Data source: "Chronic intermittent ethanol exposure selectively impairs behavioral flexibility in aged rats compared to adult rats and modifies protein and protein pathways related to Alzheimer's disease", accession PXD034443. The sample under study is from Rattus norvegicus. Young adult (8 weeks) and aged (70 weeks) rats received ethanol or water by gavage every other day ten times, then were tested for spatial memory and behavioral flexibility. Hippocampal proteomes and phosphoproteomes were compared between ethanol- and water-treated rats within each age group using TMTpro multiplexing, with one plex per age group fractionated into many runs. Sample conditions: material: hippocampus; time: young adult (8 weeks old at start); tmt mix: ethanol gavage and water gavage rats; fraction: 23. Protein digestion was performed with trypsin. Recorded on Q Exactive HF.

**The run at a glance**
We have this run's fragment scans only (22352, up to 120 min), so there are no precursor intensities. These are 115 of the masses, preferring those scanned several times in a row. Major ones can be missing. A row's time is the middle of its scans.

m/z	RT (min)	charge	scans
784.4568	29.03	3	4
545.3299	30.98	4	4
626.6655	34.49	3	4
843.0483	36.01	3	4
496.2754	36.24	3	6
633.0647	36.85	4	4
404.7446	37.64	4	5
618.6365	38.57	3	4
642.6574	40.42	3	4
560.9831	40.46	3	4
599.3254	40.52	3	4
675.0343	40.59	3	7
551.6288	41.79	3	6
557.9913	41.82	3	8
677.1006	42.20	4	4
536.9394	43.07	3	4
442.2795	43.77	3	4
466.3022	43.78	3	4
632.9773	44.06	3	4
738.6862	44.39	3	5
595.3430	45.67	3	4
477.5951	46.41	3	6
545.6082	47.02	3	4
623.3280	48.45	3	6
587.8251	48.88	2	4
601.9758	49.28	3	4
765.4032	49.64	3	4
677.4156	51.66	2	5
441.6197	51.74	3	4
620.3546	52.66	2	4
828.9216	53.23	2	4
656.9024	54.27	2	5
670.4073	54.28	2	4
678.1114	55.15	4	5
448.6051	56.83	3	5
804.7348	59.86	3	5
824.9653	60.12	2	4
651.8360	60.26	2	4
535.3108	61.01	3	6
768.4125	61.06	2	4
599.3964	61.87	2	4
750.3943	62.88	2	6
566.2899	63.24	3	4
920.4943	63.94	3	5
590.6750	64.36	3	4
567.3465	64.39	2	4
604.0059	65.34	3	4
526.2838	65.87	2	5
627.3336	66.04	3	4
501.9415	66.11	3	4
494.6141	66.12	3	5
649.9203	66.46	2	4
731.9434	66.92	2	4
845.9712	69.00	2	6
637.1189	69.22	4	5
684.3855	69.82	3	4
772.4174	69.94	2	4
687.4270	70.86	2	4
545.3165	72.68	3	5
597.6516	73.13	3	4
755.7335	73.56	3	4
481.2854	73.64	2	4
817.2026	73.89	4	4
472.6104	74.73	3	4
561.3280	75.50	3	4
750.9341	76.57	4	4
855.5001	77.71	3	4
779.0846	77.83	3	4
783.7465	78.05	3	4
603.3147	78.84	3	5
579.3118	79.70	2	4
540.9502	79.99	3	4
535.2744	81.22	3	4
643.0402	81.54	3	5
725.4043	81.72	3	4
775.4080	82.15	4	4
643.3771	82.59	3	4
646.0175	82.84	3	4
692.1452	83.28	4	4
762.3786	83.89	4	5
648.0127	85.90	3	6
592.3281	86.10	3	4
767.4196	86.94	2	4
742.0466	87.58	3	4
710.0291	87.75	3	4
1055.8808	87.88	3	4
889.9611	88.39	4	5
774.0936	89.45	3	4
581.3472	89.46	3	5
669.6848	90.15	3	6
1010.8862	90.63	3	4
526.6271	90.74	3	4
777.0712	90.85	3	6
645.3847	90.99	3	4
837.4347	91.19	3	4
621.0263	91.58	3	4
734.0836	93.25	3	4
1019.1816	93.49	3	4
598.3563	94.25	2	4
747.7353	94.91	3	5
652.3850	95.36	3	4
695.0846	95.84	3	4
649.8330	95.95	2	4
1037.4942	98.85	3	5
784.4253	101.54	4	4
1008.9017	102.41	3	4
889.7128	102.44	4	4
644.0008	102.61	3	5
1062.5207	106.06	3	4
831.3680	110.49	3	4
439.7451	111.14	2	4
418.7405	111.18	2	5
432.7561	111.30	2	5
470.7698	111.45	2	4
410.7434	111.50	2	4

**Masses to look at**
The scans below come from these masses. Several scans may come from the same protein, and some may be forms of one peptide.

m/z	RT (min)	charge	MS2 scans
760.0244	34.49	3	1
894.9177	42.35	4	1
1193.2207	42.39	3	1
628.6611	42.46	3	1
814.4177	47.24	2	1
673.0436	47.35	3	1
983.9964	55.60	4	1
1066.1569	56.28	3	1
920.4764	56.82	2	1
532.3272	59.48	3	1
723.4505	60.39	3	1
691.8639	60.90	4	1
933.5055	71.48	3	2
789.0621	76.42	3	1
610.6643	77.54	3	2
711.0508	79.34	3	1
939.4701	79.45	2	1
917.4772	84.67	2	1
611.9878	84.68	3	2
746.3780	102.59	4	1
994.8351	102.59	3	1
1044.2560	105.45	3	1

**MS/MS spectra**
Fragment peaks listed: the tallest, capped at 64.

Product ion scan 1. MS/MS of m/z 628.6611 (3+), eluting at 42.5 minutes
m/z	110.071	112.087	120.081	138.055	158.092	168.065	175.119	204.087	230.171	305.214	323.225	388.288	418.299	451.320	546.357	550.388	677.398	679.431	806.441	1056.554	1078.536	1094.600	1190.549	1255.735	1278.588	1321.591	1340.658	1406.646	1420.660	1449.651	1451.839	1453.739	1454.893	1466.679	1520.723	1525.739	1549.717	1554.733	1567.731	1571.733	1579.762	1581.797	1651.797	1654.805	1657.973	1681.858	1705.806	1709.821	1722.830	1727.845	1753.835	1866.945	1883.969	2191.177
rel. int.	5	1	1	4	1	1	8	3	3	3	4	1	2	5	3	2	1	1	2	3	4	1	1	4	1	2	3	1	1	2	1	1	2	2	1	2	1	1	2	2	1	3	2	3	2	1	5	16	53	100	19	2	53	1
Identified fragments: 175.119 [y1 +R], 1056.554 [y8], 1466.679 [y11 +QME(na)], 418.299 [b1 +(tmtpro)-L], 546.357 [b2 +Q], 677.398 [b3 +M], 1340.658 [b8], 1453.739 [b9 +L], 1581.797 [b10 +Q], 158.092 [y1-NH3], 1190.549 [y9-NH3], 1321.591 [y10-NH3], 1449.651 [y11-NH3], 1883.969 [precursor], 112.087 [immonium R-NH3], 305.214 [cleaved tag]
Assignment: (tmtpro)-LQMEQQQQLQQR with a sodium ion in place of a proton (+21.982 Da) (unlocalised), 40%
Source protein: Mitochondrial import receptor subunit TOM22 homolog (Tomm22, Q75Q41), if the peptide is right

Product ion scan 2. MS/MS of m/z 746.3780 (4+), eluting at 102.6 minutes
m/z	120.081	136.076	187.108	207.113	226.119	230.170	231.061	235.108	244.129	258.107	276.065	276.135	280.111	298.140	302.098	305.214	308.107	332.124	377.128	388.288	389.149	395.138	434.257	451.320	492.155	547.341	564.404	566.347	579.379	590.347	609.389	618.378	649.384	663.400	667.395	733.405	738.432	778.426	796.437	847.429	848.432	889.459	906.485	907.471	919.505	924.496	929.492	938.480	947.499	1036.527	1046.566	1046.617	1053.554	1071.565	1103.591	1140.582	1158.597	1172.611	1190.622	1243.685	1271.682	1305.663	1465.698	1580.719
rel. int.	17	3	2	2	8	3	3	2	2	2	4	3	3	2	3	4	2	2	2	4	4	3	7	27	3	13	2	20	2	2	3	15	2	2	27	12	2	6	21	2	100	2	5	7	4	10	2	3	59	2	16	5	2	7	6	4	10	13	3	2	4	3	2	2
Identified fragments: 451.320 [y1 +K(tmtpro)], 566.347 [y2 +D], 667.395 [y3 +T], 796.437 [y4 +E], 924.496 [y5 +Q], 1071.565 [y6 +F], 1158.597 [y7 +S], 1305.663 [y8 +F], 1465.698 [y9 +C(cam)], 1580.719 [y10 +D], 434.257 [b1 +(tmtpro)-E], 547.341 [b2 +L], 618.378 [b3 +A], 733.405 [b4 +D], 848.432 [b5 +D], 947.499 [b6 +V], 1046.566 [b7 +V], 1103.591 [b8 +G], 1190.622 [b9 +S], 649.384 [y3-H2O], 778.426 [y4-H2O], 906.485 [y5-H2O], 907.471 [y5-NH3], 1053.554 [y6-H2O], 1140.582 [y7-H2O], 929.492 [b6-H2O], 1172.611 [b9-H2O], 1271.682 [b10-H2O], 919.505 [a6], 187.108 [int SV], 207.113 [int FS-CO], 226.119 [int VGS-H2O], 231.061 [int DD], 235.108 [int FS], 244.129 [int VGS], 258.107 [int QE], 276.065 [int DC(cam)], 276.135 [int FQ], 280.111 [int C(cam)F-CO], 302.098 [int ADD], 308.107 [int C(cam)F], 377.128 [int C(cam)FS-H2O], 389.149 [int LDC(cam)], 395.138 [int C(cam)FS], 120.081 [immonium F], 305.214 [cleaved tag]
Assignment: (tmtpro)-ELADDVVGSVLDC(cam)FSFQETDK(tmtpro), 99%
Source protein: Tubulin-specific chaperone D (rCG_35584, A6HLP7)
Further peaks fit a co-eluting peptide: (tmtpro)-SLSALGNVISALAEGTK(tmtpro)/3 at m/z 747.11, with 609.389 [y3], 663.400 [b4], 738.432 [y4], 1046.617 [b8]

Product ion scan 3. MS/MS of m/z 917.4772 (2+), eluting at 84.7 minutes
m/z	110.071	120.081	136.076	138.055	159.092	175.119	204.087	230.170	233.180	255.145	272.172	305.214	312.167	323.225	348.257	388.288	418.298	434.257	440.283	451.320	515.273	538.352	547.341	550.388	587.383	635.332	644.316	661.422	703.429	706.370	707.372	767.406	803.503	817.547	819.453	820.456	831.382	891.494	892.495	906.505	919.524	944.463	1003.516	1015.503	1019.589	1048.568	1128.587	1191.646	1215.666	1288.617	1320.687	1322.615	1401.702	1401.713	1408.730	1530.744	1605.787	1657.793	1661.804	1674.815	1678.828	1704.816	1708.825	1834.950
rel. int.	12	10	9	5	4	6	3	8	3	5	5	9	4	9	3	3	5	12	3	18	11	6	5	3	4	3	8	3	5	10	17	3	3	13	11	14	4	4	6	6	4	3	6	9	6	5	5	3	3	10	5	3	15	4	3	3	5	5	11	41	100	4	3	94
Identified fragments: 175.119 [y1 +R], 272.172 [y2 +P], 515.273 [y4 +WG], 644.316 [y5 +E], 434.257 [b1 +(tmtpro)-E], 547.341 [b2 +L], 707.372 [b3 +C(cam)], 820.456 [b4 +L], 891.494 [b5 +A], 255.145 [y2-NH3], 312.167 [y3-NH3], 159.092 [immonium W], 305.214 [cleaved tag]
Assignment: (tmtpro)-ELC(cam)LALGEEWGPR, 90%
Source protein: FOS like 1, AP-1 transcription factor subunit (Ccdc85b, A0A8I6A834)

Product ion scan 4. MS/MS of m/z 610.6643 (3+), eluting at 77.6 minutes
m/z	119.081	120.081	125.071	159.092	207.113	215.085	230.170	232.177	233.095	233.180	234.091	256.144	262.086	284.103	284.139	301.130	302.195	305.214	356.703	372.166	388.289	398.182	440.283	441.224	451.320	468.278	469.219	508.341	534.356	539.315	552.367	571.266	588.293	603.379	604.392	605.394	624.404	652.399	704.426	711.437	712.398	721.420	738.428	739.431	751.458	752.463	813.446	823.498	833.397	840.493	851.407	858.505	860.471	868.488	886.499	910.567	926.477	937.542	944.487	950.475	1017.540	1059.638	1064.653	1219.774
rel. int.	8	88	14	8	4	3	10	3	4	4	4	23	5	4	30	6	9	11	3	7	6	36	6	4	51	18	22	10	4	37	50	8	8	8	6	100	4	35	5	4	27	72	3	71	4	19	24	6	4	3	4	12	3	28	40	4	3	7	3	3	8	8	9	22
Identified fragments: 451.320 [y1 +K(tmtpro)], 552.367 [y2 +T], 712.398 [y3 +C(cam)], 356.703 [y3 2+], 813.446 [y4 +T], 944.487 [y5 +M], 468.278 [b1 +(tmtpro)-Y], 539.315 [b2 +A], 652.399 [b3 +L], 739.431 [b4 +S], 886.499 [b5 +F], 1017.540 [b6 +M], 534.356 [y2-H2O], 926.477 [y5-H2O], 721.420 [b4-H2O], 868.488 [b5-H2O], 440.283 [a1], 624.404 [a3], 711.437 [a4], 858.505 [a5], 215.085 [int MT-H2O], 233.095 [int MT], 234.091 [int TC(cam)-CO], 262.086 [int TC(cam)], 120.081 [immonium F], 305.214 [cleaved tag]
Assignment: (tmtpro)-YALSFMTC(cam)TK(tmtpro), 99%
Source protein: Peptidylglycine alpha-amidating monooxygenase (Pam, P14925)

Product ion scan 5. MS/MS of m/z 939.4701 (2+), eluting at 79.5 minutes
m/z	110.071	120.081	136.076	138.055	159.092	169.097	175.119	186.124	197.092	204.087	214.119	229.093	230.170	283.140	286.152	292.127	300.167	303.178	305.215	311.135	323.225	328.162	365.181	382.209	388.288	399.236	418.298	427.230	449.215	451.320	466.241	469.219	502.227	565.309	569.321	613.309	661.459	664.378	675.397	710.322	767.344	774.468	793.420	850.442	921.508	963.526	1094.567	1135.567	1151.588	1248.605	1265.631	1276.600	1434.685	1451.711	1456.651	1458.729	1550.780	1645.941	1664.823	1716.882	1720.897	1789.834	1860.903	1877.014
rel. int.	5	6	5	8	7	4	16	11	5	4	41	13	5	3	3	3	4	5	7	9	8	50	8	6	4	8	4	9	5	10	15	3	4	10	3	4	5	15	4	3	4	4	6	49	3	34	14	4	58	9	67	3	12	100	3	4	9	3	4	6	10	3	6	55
Identified fragments: 175.119 [y1 +R], 303.178 [y2 +Q], 466.241 [y3 +Y], 565.309 [y4 +V], 664.378 [y5 +V], 793.420 [y6 +E], 850.442 [y7 +G], 963.526 [y8 +I], 1094.567 [y9 +M], 1151.588 [y10 +G], 1265.631 [y11 +N], 1451.711 [y12 +W], 1550.780 [y13 +V], 1664.823 [y14 +N], 214.119 [b2 +VN], 328.162 [b3 +N], 427.230 [b4 +V], 613.309 [b5 +W], 286.152 [y2-NH3], 449.215 [y3-NH3], 1248.605 [y11-NH3], 1434.685 [y12-NH3], 197.092 [b2-NH3], 311.135 [b3-NH3], 710.322 [b6-NH3], 767.344 [b7-NH3], 186.124 [a2], 300.167 [a3], 399.236 [a4], 229.093 [int NN], 292.127 [int YQ], 136.076 [immonium Y], 159.092 [immonium W]
Assignment: VNNVWNGMIGEVVYQR, 99%
Source protein: Glutamate receptor ionotropic, NMDA 2A (Grin2a, Q00959)

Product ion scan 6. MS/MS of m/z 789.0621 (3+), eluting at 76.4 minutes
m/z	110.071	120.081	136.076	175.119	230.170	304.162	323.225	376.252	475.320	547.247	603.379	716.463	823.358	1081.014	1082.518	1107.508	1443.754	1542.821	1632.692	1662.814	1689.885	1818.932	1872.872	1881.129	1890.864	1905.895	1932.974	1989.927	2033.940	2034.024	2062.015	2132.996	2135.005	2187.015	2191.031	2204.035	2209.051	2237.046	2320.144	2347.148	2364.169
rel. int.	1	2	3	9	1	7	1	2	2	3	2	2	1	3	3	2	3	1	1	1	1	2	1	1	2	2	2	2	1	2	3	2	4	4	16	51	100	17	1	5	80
Identified fragments: no assignments
Assignment: no reliable match

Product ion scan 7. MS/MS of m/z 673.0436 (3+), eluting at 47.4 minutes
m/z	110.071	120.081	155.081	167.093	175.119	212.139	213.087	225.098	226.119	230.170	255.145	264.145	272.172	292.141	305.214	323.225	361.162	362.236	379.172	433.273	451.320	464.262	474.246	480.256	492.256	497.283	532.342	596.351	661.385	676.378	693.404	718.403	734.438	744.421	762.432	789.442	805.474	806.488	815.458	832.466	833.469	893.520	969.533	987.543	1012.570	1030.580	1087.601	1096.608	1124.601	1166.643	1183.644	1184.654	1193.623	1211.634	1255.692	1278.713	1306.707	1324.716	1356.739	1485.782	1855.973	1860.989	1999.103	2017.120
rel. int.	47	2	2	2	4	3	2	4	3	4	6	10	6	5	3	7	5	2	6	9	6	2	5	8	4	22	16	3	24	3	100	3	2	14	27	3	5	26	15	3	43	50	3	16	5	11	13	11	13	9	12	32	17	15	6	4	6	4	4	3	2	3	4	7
Identified fragments: 175.119 [y1 +R], 272.172 [y2 +P], 497.283 [y5 +PGA], 596.351 [y6 +V], 693.404 [y7 +P], 806.488 [y8 +L], 893.520 [y9 +S], 1030.580 [y10 +H], 1087.601 [y11 +G], 1184.654 [y12 +P], 1255.692 [y13 +A], 1356.739 [y14 +T], 1485.782 [y15 +E], 362.236 [b1 +(tmtpro)-G], 433.273 [b2 +A], 532.342 [b3 +V], 661.385 [b4 +E], 762.432 [b5 +T], 833.469 [b6 +A], 987.543 [b8 +PG], 1124.601 [b9 +H], 1211.634 [b10 +S], 1324.716 [b11 +L], 255.145 [y2-NH3], 480.256 [y5-NH3], 676.378 [y7-NH3], 1012.570 [y10-H2O], 1166.643 [y12-H2O], 744.421 [b5-H2O], 815.458 [b6-H2O], 969.533 [b8-H2O], 1193.623 [b10-H2O], 1306.707 [b11-H2O], 734.438 [a5], 805.474 [a6], 1096.608 [a9], 1183.644 [a10], 2017.120 [precursor], 155.081 [int PG], 225.098 [int HS], 226.119 [int APG], 292.141 [int PGH], 379.172 [int PGHS], 492.256 [int PGHSL], 110.071 [immonium H], 305.214 [cleaved tag]
Assignment: (tmtpro)-GAVETAPGHSLPVPGAPR, 99%
Source protein: Rap associating with DIL domain (Radil, A0A8I5ZWZ1)

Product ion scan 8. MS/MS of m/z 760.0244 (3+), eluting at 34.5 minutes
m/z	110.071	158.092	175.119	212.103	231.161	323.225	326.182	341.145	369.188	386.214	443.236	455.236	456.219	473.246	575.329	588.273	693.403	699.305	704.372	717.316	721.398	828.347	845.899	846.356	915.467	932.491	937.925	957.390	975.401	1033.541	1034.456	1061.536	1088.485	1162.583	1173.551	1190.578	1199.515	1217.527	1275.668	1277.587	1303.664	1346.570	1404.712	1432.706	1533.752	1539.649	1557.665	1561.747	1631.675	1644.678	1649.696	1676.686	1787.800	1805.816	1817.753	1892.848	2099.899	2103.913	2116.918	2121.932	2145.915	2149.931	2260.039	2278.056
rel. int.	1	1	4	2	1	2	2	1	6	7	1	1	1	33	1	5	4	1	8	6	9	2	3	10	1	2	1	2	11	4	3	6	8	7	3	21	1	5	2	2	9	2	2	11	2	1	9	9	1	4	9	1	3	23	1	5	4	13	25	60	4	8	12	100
Identified fragments: 175.119 [y1 +R], 386.214 [y4 +PGG], 473.246 [y5 +S], 588.273 [y6 +D], 717.316 [y7 +E], 846.356 [y8 +E], 975.401 [y9 +E], 1088.485 [y10 +L], 1217.527 [y11 +E], 1346.570 [y12 +E], 1557.665 [y14 +PN], 1817.753 [y16 +ME], 231.161 [b1 2+ +(tmtpro)-R], 721.398 [b3 +ME], 932.491 [b5 +PN], 1061.536 [b6 +E], 1190.578 [b7 +E], 1303.664 [b8 +L], 1432.706 [b9 +E], 1561.747 [b10 +E], 845.899 [b11 2+ +E], 1805.816 [b12 +D], 1892.848 [b13 +S], 158.092 [y1-NH3], 369.188 [y4-NH3], 455.236 [y5-H2O], 456.219 [y5-NH3], 699.305 [y7-H2O], 828.347 [y8-H2O], 957.390 [y9-H2O], 1199.515 [y11-H2O], 1539.649 [y14-H2O], 575.329 [b2-NH3], 704.372 [b3-NH3], 915.467 [b5-NH3], 1173.551 [b7-NH3], 1787.800 [b12-H2O], 937.925 [b13-H2O 2+], 693.403 [a3], 1033.541 [a6], 1162.583 [a7], 1275.668 [a8], 1404.712 [a9], 1533.752 [a10], 2278.056 [precursor], 212.103 [int PN], 341.145 [int EPN]
Assignment: (tmtpro)-RMEPNEELEEEDSPGGR, 99%
Source protein: UPF0696 protein C11orf68 homolog (Bles03, Q566Q8)

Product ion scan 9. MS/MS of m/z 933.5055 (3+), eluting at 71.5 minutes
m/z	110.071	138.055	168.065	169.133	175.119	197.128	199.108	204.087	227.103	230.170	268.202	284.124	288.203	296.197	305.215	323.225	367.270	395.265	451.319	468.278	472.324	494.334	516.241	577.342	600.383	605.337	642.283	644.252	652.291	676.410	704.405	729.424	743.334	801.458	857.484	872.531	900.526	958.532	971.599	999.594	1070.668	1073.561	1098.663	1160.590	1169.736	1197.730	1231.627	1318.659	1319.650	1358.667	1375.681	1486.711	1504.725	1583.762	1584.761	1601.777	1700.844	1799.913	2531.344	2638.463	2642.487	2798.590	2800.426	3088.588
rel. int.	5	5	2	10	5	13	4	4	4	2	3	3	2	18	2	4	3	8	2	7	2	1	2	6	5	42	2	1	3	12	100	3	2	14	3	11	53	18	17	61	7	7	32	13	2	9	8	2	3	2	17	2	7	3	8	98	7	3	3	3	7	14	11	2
Identified fragments: 175.119 [y1 +R], 288.203 [y2 +L], 472.324 [y4 +AI], 600.383 [y5 +Q], 729.424 [y6 +E], 857.484 [y7 +Q], 958.532 [y8 +T], 1073.561 [y9 +D], 1160.590 [y10 +S], 1231.627 [y11 +A], 1318.659 [y12 +S], 1375.681 [y13 +G], 1504.725 [y14 +E], 1601.777 [y15 +P], 1700.844 [y16 +V], 1799.913 [y17 +V], 468.278 [b1 +(tmtpro)-Y], 605.337 [b2 +H], 704.405 [b3 +V], 801.458 [b4 +P], 900.526 [b5 +V], 999.594 [b6 +V], 1098.663 [b7 +V], 1197.730 [b8 +V], 1486.711 [y14-H2O], 1583.762 [y15-H2O], 1584.761 [y15-NH3], 577.342 [a2], 676.410 [a3], 872.531 [a5], 971.599 [a6], 1070.668 [a7], 1169.736 [a8], 169.133 [int VP-CO], 197.128 [int VP], 199.108 [int PE-CO], 227.103 [int PE], 284.124 [int PEG], 296.197 [int VPV], 395.265 [int VPVV], 494.334 [int PVVVV], 110.071 [immonium H], 305.215 [cleaved tag]
Assignment: (tmtpro)-YHVPVVVVPEGSASDTQEQAILR, 99%
Source protein: Dolichyl-diphosphooligosaccharide--protein glycosyltransferase subunit 2 (Rpn2, P25235)

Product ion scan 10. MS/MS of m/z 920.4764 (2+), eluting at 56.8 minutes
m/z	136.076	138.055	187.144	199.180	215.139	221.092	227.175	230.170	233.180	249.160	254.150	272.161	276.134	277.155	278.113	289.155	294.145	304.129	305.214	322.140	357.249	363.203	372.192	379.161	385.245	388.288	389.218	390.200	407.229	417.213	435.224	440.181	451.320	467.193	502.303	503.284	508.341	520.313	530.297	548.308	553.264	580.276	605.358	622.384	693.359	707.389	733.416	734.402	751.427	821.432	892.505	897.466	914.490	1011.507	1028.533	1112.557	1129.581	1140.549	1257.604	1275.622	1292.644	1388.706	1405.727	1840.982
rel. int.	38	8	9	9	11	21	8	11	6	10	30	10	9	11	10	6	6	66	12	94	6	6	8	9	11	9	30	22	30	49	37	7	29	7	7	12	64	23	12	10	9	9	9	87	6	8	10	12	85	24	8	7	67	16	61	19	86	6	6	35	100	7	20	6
Identified fragments: 451.320 [y1 +K(tmtpro)], 508.341 [y2 +G], 622.384 [y3 +N], 751.427 [y4 +E], 914.490 [y5 +Y], 1028.533 [y6 +N], 1129.581 [y7 +T], 1292.644 [y8 +Y], 1405.727 [y9 +I], 221.092 [b2 +YG], 322.140 [b3 +T], 435.224 [b4 +L], 548.308 [b5 +I], 605.358 [y3-NH3], 733.416 [y4-H2O], 734.402 [y4-NH3], 897.466 [y5-NH3], 1011.507 [y6-NH3], 1112.557 [y7-NH3], 1275.622 [y8-NH3], 1388.706 [y9-NH3], 304.129 [b3-H2O], 417.213 [b4-H2O], 530.297 [b5-H2O], 693.359 [b6-H2O], 294.145 [a3], 407.229 [a4], 520.313 [a5], 187.144 [int TL-CO], 199.180 [int LI-CO], 215.139 [int TL], 227.175 [int LI], 249.160 [int IY-CO], 254.150 [int GTL-H2O], 272.161 [int GTL], 277.155 [int IY], 278.113 [int NY], 379.161 [int YTN], 385.245 [int GTLI], 136.076 [immonium Y], 305.214 [cleaved tag]
Assignment: YGTLIYTNYENGK(tmtpro), 99%
Source protein: Glutathione S-transferase P (Gstp1, P04906)

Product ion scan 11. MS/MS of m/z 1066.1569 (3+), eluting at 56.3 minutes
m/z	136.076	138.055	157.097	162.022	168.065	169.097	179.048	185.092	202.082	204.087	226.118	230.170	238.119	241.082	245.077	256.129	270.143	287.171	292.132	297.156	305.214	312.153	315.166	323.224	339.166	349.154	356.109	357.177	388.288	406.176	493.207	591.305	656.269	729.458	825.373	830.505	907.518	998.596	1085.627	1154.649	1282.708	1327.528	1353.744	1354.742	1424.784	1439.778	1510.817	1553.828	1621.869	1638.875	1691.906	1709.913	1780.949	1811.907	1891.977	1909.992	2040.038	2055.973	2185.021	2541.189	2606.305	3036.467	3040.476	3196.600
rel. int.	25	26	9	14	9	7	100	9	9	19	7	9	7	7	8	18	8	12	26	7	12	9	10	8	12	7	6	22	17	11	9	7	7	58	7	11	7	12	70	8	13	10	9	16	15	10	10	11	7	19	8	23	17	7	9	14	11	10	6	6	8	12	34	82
Identified fragments: 179.048 [y1 +C(cam)], 292.132 [y2 +L], 349.154 [y3 +G], 406.176 [y4 +G], 493.207 [y5 +S], 656.269 [y6 +Y], 185.092 [b2 +SP], 256.129 [b3 +A], 357.177 [b4 +T], 1085.627 [b8], 1439.778 [b12], 1510.817 [b13 +A], 1638.875 [b15 +GA], 1709.913 [b16 +A], 1780.949 [b17 +A], 1909.992 [b18 +E], 2541.189 [b23], 238.119 [b3-H2O], 339.166 [b4-H2O], 1691.906 [b16-H2O], 1891.977 [b18-H2O], 157.097 [a2], 169.097 [int PA], 202.082 [int SGG], 226.118 [int PQ], 245.077 [int ED], 270.143 [int PAT], 297.156 [int PQA], 315.166 [int SGGL], 729.458 [int PQAK(tmtpro)], 136.076 [immonium Y], 305.214 [cleaved tag]
Assignment: SPATPQAK(tmtpro)PEGAAGAAAEEEEDEYSGGLC(cam), 99%
Source protein: Gamma-soluble NSF attachment protein (Napg, A6IXL2)

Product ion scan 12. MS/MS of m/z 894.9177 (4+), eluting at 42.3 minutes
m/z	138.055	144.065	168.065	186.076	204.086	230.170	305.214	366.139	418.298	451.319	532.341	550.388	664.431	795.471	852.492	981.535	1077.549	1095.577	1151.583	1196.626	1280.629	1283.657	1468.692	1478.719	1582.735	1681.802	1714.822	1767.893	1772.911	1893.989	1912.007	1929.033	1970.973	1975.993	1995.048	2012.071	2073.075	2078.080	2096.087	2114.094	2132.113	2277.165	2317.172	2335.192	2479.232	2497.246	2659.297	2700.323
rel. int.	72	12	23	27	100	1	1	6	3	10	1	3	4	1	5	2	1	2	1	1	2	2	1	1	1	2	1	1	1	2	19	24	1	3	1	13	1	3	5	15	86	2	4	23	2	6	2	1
Identified fragments: 451.319 [y1 +K(tmtpro)], 550.388 [y2 +V], 664.431 [y3 +N], 795.471 [y4 +M], 852.492 [y5 +G], 981.535 [y6 +E], 1095.577 [y7 +N], 1196.626 [y8 +T], 1283.657 [y9 +S], 418.298 [b1 +(tmtpro)-I], 532.341 [b2 +N], 1077.549 [b7], 1478.719 [b11], 138.055 [HexNAc fragment], 144.065 [HexNAc fragment], 168.065 [HexNAc-2H2O], 186.076 [HexNAc-H2O], 204.086 [HexNAc], 366.139 [HexHexNAc], 1929.033 [Y0], 2132.113 [Y1], 2335.192 [Y2], 2497.246 [Y3], 2659.297 [Y4], 305.214 [cleaved tag]
Assignment: (tmtpro)-INNSTNEGMNVK(tmtpro), glycosylated (about 1648 Da of glycan, composition uncertain), 90%
Source protein: Glutamate receptor ionotropic, NMDA 2A (Grin2a, Q00959)

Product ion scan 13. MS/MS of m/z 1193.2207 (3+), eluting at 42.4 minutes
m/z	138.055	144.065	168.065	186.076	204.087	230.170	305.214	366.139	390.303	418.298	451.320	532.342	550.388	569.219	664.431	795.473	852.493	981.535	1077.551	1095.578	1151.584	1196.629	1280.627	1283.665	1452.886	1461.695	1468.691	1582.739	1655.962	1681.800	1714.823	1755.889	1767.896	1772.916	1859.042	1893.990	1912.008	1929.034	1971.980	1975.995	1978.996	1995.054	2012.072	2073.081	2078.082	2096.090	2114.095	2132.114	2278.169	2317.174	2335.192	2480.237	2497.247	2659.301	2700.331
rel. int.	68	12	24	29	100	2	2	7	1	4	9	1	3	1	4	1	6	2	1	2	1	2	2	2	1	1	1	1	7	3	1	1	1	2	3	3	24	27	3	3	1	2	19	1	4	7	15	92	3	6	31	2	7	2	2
Identified fragments: no assignments
Assignment: no reliable match

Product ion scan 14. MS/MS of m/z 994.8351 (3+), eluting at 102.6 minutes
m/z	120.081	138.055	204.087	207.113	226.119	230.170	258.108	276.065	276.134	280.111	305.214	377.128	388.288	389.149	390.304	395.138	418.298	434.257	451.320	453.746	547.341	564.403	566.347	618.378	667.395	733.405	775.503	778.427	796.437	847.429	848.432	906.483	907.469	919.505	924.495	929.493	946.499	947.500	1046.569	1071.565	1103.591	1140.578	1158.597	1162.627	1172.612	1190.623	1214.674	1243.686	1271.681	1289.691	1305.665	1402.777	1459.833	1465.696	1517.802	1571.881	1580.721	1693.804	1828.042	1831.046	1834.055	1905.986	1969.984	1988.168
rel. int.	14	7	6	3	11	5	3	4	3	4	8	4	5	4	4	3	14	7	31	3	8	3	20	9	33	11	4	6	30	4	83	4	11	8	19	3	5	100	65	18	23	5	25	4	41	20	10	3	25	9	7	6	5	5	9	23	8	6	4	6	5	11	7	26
Same neutral mass as scan 2, in a different charge state and at about the same time. Shared peaks include scan 2's y3, y4, y5, y6, y7, y8, y9 and y10.
Identified fragments: 451.320 [y1 +K(tmtpro)], 566.347 [y2 +D], 667.395 [y3 +T], 796.437 [y4 +E], 924.495 [y5 +Q], 1071.565 [y6 +F], 1158.597 [y7 +S], 1305.665 [y8 +F], 1465.696 [y9 +C(cam)], 1580.721 [y10 +D], 1693.804 [y11 +L], 434.257 [b1 +(tmtpro)-E], 547.341 [b2 +L], 618.378 [b3 +A], 733.405 [b4 +D], 848.432 [b5 +D], 947.500 [b6 +V], 1046.569 [b7 +V], 1103.591 [b8 +G], 1190.623 [b9 +S], 1289.691 [b10 +V], 1402.777 [b11 +L], 1517.802 [b12 +D], 778.427 [y4-H2O], 906.483 [y5-H2O], 907.469 [y5-NH3], 453.746 [y5-H2O 2+], 1140.578 [y7-H2O], 929.493 [b6-H2O], 1172.612 [b9-H2O], 1271.681 [b10-H2O], 919.505 [a6], 1162.627 [a9], 258.108 [int QE], 276.065 [int DC(cam)], 276.134 [int FQ], 377.128 [int C(cam)FS-H2O], 389.149 [int LDC(cam)], 395.138 [int C(cam)FS], 120.081 [immonium F], 305.214 [cleaved tag]
Assignment: (tmtpro)-ELADDVVGSVLDC(cam)FSFQETDK(tmtpro), 99%
Source protein: Tubulin-specific chaperone D (rCG_35584, A6HLP7)

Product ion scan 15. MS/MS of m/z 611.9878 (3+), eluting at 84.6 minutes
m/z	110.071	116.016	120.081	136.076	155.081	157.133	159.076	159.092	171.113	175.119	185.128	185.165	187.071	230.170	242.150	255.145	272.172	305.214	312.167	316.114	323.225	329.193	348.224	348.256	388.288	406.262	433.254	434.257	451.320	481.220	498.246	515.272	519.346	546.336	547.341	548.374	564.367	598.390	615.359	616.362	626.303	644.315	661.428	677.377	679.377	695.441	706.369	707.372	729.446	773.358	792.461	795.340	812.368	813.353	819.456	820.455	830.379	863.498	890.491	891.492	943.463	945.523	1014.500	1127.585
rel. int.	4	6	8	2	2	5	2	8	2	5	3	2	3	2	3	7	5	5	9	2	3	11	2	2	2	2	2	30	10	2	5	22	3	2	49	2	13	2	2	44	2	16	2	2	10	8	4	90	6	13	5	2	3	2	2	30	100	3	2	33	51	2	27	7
The same neutral mass as scan 3, in a different charge state and at about the same time. Shared peaks include scan 3's b2, b3, b4, b5, y1, y2, y4 and y5.
Identified fragments: 175.119 [y1 +R], 272.172 [y2 +P], 329.193 [y3 +G], 515.272 [y4 +W], 644.315 [y5 +E], 773.358 [y6 +E], 830.379 [y7 +G], 943.463 [y8 +L], 1014.500 [y9 +A], 1127.585 [y10 +L], 434.257 [b1 +(tmtpro)-E], 547.341 [b2 +L], 707.372 [b3 +C(cam)], 820.455 [b4 +L], 891.492 [b5 +A], 255.145 [y2-NH3], 312.167 [y3-NH3], 498.246 [y4-NH3], 626.303 [y5-H2O], 812.368 [y7-H2O], 813.353 [y7-NH3], 406.262 [a1], 519.346 [a2], 679.377 [a3], 792.461 [a4], 863.498 [a5], 155.081 [int GP], 157.133 [int LA-CO], 159.076 [int GE-CO], 171.113 [int LG], 185.128 [int LA], 187.071 [int GE], 242.150 [int ALG], 316.114 [int GEE], 159.092 [immonium W], 305.214 [cleaved tag]
Assignment: (tmtpro)-ELC(cam)LALGEEWGPR, 99%
Source protein: FOS like 1, AP-1 transcription factor subunit (Ccdc85b, A0A8I6A834)

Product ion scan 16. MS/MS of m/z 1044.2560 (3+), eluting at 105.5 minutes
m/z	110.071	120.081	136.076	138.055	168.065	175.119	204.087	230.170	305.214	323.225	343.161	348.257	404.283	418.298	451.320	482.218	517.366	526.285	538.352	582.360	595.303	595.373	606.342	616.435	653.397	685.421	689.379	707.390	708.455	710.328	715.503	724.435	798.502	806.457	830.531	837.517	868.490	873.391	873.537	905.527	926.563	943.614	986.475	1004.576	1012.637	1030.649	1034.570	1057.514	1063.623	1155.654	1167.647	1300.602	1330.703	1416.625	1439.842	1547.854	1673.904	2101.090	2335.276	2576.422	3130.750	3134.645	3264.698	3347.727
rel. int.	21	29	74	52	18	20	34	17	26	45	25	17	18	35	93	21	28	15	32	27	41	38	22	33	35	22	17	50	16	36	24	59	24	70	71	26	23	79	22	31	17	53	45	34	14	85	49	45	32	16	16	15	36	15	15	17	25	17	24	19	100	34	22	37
Identified fragments: 451.320 [y1 +K(tmtpro)], 538.352 [y2 +S], 685.421 [y3 +F], 798.502 [y4 +I], 926.563 [y5 +Q], 1063.623 [y6 +H], 418.298 [b1 +(tmtpro)-I], 873.537 [b5], 1004.576 [b6 +M], 1167.647 [b7 +Y], 1330.703 [b8 +Y], 3130.750 [precursor], 343.161 [int IDN], 526.285 [int PVTLD], 110.071 [immonium H], 120.081 [immonium F], 136.076 [immonium Y], 305.214 [cleaved tag]
Assignment: (tmtpro)-IIIDNMYYPVTLDVLHQIFSK(tmtpro), 99%
Source protein: Polypyrimidine tract-binding protein 2 (Ptbp2, Q66H20)
Further peaks fit a co-eluting peptide: (tmtpro)-LVVVDISPAGTTPGSYLGNFIAAMK(tmtpro)/3 at m/z 1043.92, with 517.366 [b2], 582.360 [y2], 616.435 [b3], 653.397 [y3], 715.503 [b4], 724.435 [y4], 830.531 [b5], 837.517 [y5], 943.614 [b6], 1030.649 [b7], 1155.654 [y8]

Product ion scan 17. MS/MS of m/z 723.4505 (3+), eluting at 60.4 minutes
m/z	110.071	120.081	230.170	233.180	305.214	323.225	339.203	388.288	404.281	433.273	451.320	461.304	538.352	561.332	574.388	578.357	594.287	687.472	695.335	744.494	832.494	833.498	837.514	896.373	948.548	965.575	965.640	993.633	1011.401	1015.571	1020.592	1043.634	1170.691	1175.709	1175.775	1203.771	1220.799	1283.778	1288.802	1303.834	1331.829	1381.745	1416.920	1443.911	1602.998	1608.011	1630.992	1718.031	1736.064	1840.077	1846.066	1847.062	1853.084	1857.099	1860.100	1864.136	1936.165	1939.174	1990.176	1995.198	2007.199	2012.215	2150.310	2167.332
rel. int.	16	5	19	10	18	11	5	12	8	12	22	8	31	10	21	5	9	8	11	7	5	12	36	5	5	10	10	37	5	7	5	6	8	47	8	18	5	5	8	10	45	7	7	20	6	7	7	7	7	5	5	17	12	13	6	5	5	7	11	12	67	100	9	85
Identified fragments: 451.320 [y1 +K(tmtpro)], 538.352 [y2 +S], 837.514 [y4 +LW], 965.575 [y5 +Q], 1175.709 [y7 +PL], 1608.011 [y8 +K(tmtpro)], 1736.064 [y9 +Q], 433.273 [b1 +(tmtpro)-Q], 561.332 [b2 +Q], 993.633 [b3 +K(tmtpro)], 1203.771 [b5 +PL], 1331.829 [b6 +Q], 1630.992 [b8 +LW], 1718.031 [b9 +S], 948.548 [y5-NH3], 965.640 [a3], 1175.775 [a5], 1303.834 [a6], 1602.998 [a8], 339.203 [int PLQ], 305.214 [cleaved tag]
Assignment: (tmtpro)-QQK(tmtpro)PLQLWSK(tmtpro), 99%
Source protein: SH3 and multiple ankyrin repeat domains protein 3 (Shank3, Q9JLU4)

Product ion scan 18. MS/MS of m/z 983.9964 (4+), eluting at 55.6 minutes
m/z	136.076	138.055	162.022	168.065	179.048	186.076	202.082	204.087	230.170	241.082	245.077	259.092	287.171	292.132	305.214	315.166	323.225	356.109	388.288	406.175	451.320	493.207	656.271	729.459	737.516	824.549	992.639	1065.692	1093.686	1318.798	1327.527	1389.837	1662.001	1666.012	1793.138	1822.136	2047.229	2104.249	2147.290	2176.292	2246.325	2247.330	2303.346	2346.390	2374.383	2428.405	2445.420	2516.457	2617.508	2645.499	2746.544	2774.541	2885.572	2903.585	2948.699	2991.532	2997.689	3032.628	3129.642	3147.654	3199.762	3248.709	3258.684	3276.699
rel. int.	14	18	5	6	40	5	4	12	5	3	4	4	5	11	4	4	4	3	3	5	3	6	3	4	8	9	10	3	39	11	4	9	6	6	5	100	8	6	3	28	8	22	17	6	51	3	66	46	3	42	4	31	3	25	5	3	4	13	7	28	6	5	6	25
Compared with scan 11, this peptide measures about 736.51 Da heavier. Shared peaks include that scan's y1, y2, y4, y5 and y6. Moved by the same mass: that scan's b3 to 992.639 (b4 here), b4 to 1093.686 (b5 here), b8 to 1822.136 (b9 here), b12 to 2176.292 (b13 here), b13 to 2247.330 (b14 here).
Identified fragments: 179.048 [y1 +C(cam)], 292.132 [y2 +L], 406.175 [y4 +GG], 493.207 [y5 +S], 656.271 [y6 +Y], 737.516 [b1 +(tmtpro)-K(tmtpro)], 824.549 [b2 +S], 992.639 [b4 +PA], 1093.686 [b5 +T], 1318.798 [b7 +PQ], 1389.837 [b8 +A], 1822.136 [b9 +K(tmtpro)], 2176.292 [b13], 2247.330 [b14 +A], 2428.405 [b17-H2O], 1065.692 [a5], 202.082 [int SGG], 315.166 [int SGGL], 729.459 [int PQAK(tmtpro)], 136.076 [immonium Y], 305.214 [cleaved tag]
Assignment: (tmtpro)-K(tmtpro)SPATPQAK(tmtpro)PEGAAGAAAEEEEDEYSGGLC(cam), 90%
Source protein: Gamma-soluble NSF attachment protein (Napg, A6IXL2)

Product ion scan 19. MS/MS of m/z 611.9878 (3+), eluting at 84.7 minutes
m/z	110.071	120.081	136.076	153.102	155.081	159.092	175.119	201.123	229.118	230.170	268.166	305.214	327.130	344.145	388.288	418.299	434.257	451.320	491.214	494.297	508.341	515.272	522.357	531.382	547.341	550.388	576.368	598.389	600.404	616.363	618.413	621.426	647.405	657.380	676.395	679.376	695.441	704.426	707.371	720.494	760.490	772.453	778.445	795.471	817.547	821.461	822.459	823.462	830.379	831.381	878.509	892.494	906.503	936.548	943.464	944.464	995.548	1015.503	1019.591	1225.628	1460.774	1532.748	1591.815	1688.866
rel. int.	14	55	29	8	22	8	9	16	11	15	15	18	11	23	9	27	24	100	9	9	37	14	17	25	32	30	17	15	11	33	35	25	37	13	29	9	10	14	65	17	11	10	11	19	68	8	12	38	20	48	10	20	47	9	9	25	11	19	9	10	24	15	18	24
Same precursor as scan 15 and at about the same time. Shared peaks include scan 15's b1, b2, b3, y1, y4, y7 and y8.
Identified fragments: 175.119 [y1 +R], 515.272 [y4 +WGP], 830.379 [y7 +GEE], 943.464 [y8 +L], 434.257 [b1 +(tmtpro)-E], 547.341 [b2 +L], 707.371 [b3 +C(cam)], 679.376 [a3], 159.092 [immonium W], 305.214 [cleaved tag]
Assignment: (tmtpro)-ELC(cam)LALGEEWGPR, 90%
Source protein: FOS like 1, AP-1 transcription factor subunit (Ccdc85b, A0A8I6A834)

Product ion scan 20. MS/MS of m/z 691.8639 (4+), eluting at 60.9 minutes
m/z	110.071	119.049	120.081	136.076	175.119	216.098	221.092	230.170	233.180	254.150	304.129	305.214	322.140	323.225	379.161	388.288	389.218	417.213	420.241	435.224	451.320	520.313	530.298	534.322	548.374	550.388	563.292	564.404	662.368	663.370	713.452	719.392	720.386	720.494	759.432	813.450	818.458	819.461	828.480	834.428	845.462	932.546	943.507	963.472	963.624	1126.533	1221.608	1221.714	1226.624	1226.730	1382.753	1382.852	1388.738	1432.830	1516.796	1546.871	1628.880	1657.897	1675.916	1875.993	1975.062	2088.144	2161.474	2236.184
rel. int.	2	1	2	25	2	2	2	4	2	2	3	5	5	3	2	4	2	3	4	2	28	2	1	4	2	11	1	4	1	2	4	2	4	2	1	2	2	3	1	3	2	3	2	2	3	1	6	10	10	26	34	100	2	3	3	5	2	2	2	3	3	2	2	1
Compared with scan 10, the neutral mass is about 924.49 Da heavier. Shared peaks include that scan's b2, b3, b4 and y1. Shifted by that mass: scan 10's y2 to 1432.830 (y7 here), y3 to 1546.871 (y8 here), y4 to 1675.916 (y9 here).
Identified fragments: 451.320 [y1 +K(tmtpro)], 550.388 [y2 +V], 713.452 [y3 +Y], 828.480 [y4 +D], 943.507 [y5 +D], 1432.830 [y7 +GK(tmtpro)], 1546.871 [y8 +N], 1675.916 [y9 +E], 221.092 [b2 +YG], 322.140 [b3 +T], 435.224 [b4 +L], 1657.897 [y9-H2O], 304.129 [b3-H2O], 417.213 [b4-H2O], 530.298 [b5-H2O], 379.161 [int YTN], 720.386 [int GK(tmtpro)DD], 136.076 [immonium Y], 305.214 [cleaved tag]
Assignment: YGTLIYTNYENGK(tmtpro)DDYVK(tmtpro), 99%
Source protein: Glutathione S-transferase P (Gstp1, P04906)

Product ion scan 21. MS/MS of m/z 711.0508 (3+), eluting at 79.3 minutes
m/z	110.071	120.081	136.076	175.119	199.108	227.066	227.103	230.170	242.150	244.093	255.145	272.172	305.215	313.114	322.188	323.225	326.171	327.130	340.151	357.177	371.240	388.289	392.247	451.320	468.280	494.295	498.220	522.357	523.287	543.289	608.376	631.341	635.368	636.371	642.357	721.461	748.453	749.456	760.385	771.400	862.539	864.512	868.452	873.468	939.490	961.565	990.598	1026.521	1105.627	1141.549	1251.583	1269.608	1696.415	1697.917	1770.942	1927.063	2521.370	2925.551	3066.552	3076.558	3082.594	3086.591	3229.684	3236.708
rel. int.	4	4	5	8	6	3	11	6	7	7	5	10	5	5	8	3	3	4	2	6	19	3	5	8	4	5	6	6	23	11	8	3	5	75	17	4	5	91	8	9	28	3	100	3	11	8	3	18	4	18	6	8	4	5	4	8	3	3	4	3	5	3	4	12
Identified fragments: 175.119 [y1 +R], 272.172 [y2 +P], 371.240 [y3 +V], 543.289 [y5 +GD], 642.357 [y6 +V], 771.400 [y7 +E], 868.452 [y8 +P], 939.490 [y9 +A], 1026.521 [y10 +S], 1141.549 [y11 +D], 1269.608 [y12 +Q], 392.247 [b1 +(tmtpro)-S], 523.287 [b2 +M], 636.371 [b3 +I], 749.456 [b4 +I], 862.539 [b5 +L], 990.598 [b6 +Q], 1105.627 [b7 +D], 255.145 [y2-NH3], 608.376 [a3], 721.461 [a4], 199.108 [int PE-CO], 227.103 [int PE], 242.150 [int LQ], 244.093 [int QD], 326.171 [int PEV], 357.177 [int LQD], 498.220 [int PEVGD], 305.215 [cleaved tag]
Assignment: (tmtpro)-SMIILQDSAPEVGDVPR, 99%
Source protein: SH3 and multiple ankyrin repeat domains protein 3 (Shank3, Q9JLU4)

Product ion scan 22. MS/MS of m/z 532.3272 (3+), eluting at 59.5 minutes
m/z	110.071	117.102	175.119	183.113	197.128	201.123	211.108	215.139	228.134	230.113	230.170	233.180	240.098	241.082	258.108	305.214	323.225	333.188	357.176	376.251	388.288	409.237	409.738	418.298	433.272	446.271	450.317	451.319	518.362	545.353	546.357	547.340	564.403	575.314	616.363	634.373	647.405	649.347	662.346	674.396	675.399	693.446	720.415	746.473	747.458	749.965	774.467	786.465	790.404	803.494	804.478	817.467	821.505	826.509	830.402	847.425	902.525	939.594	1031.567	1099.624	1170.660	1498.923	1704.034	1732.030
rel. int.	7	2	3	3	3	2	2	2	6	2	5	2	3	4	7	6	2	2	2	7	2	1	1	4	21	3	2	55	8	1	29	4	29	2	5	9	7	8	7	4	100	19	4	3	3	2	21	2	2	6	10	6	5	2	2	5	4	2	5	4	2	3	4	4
Identified fragments: 451.319 [y1 +K(tmtpro)], 564.403 [y2 +I], 693.446 [y3 +E], 821.505 [y4 +Q], 376.251 [b1 +(tmtpro)-A], 433.272 [b2 +G], 546.357 [b3 +I], 675.399 [b4 +E], 774.467 [b5 +V], 902.525 [b6 +Q], 1031.567 [b7 +E], 803.494 [y4-H2O], 804.478 [y4-NH3], 518.362 [a3], 647.405 [a4], 746.473 [a5], 228.134 [int VQ], 230.113 [int QE-CO], 240.098 [int QE-H2O], 258.108 [int QE], 357.176 [int EVQ], 305.214 [cleaved tag]
Assignment: (tmtpro)-AGIEVQEIK(tmtpro), 99%
Source protein: Peptidylglycine alpha-amidating monooxygenase (Pam, P14925)

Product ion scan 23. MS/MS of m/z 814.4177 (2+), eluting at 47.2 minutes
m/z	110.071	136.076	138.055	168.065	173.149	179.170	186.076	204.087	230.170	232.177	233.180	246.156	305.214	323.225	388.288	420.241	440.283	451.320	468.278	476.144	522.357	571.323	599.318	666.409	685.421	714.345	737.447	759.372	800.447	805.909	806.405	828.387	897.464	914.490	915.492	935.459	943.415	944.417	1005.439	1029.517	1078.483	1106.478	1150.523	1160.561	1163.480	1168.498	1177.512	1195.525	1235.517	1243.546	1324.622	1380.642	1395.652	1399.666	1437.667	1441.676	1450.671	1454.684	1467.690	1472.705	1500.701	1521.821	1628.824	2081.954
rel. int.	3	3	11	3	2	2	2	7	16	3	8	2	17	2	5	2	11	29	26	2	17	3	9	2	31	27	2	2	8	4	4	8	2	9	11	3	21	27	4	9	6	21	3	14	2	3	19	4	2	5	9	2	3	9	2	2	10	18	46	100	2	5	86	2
Identified fragments: 451.320 [y1 +K(tmtpro)], 522.357 [y2 +A], 685.421 [y3 +Y], 800.447 [y4 +D], 914.490 [y5 +N], 1029.517 [y6 +D], 1160.561 [y7 +M], 468.278 [b1 +(tmtpro)-Y], 599.318 [b2 +M], 714.345 [b3 +D], 828.387 [b4 +N], 943.415 [b5 +D], 1106.478 [b6 +Y], 1177.512 [b7 +A], 897.464 [y5-NH3], 440.283 [a1], 571.323 [a2], 1078.483 [a6], 805.909 [precursor-NH3 2+], 476.144 [int MDND], 136.076 [immonium Y], 305.214 [cleaved tag], 806.405 [precursor-NH3 2+ iso1]
Assignment: (tmtpro)-YMDNDYAK(tmtpro), 99%
Source protein: Gamma-soluble NSF attachment protein (Napg, A6IXL2)

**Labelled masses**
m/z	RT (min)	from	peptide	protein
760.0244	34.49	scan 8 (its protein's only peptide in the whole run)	(tmtpro)-RMEPNEELEEEDSPGGR	Bles03 (rests on one peptide)
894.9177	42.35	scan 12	(tmtpro)-INNSTNEGMNVK(tmtpro) plus an N-glycan near 1648 Da; its composition is open	Grin2a
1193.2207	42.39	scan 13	unassigned	-
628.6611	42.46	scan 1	(tmtpro)-LQMEQQQQLQQR plus a sodium ion in place of a proton (+21.982 Da), site not determined (only a guess)	Tomm22, if the peptide is right
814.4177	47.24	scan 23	(tmtpro)-YMDNDYAK(tmtpro)	Napg
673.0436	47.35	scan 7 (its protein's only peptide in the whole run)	(tmtpro)-GAVETAPGHSLPVPGAPR	Radil (rests on one peptide)
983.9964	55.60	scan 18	(tmtpro)-K(tmtpro)SPATPQAK(tmtpro)PEGAAGAAAEEEEDEYSGGLC(cam)	Napg
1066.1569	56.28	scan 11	SPATPQAK(tmtpro)PEGAAGAAAEEEEDEYSGGLC(cam)	Napg
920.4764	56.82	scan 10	YGTLIYTNYENGK(tmtpro)	Gstp1
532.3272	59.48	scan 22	(tmtpro)-AGIEVQEIK(tmtpro)	Pam
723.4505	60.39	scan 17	(tmtpro)-QQK(tmtpro)PLQLWSK(tmtpro)	Shank3
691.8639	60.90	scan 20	YGTLIYTNYENGK(tmtpro)DDYVK(tmtpro)	Gstp1
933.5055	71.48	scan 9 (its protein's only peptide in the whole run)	(tmtpro)-YHVPVVVVPEGSASDTQEQAILR	Rpn2 (rests on one peptide)
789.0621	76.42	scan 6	unassigned	-
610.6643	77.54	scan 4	(tmtpro)-YALSFMTC(cam)TK(tmtpro)	Pam
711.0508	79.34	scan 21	(tmtpro)-SMIILQDSAPEVGDVPR	Shank3
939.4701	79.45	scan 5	VNNVWNGMIGEVVYQR	Grin2a
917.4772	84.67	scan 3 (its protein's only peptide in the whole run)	(tmtpro)-ELC(cam)LALGEEWGPR	Ccdc85b (rests on one peptide)
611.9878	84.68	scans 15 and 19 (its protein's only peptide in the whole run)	(tmtpro)-ELC(cam)LALGEEWGPR	Ccdc85b (rests on one peptide)
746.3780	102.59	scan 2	(tmtpro)-ELADDVVGSVLDC(cam)FSFQETDK(tmtpro)	Tubulin-specific chaperone D (A6HLP7)
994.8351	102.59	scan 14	(tmtpro)-ELADDVVGSVLDC(cam)FSFQETDK(tmtpro)	Tubulin-specific chaperone D (A6HLP7)
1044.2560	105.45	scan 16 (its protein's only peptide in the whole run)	(tmtpro)-IIIDNMYYPVTLDVLHQIFSK(tmtpro)	Ptbp2 (rests on one peptide)

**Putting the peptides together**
- Scans 4 and 22: 2 peptides of Peptidylglycine alpha-amidating monooxygenase (Pam, P14925). These scans cover residues 327-336 and 823-831 of its 976 residues.
- Scans 5 and 12: 2 peptides of Glutamate receptor ionotropic, NMDA 2A (Grin2a, Q00959). These scans cover residues 442-453 and 489-504 of its 1464 residues.
- Scans 10 and 20: 2 peptides of Glutathione S-transferase P (Gstp1, P04906). These scans cover residues 104-121 of its 210 residues.
- Scans 11, 18 and 23: 3 peptides of Gamma-soluble NSF attachment protein (Napg, A6IXL2). These scans cover residues 261-268 and 283-312 of its 312 residues.
- Scans 17 and 21: 2 peptides of SH3 and multiple ankyrin repeat domains protein 3 (Shank3, Q9JLU4). These scans cover residues 891-907 and 1670-1679 of its 1740 residues.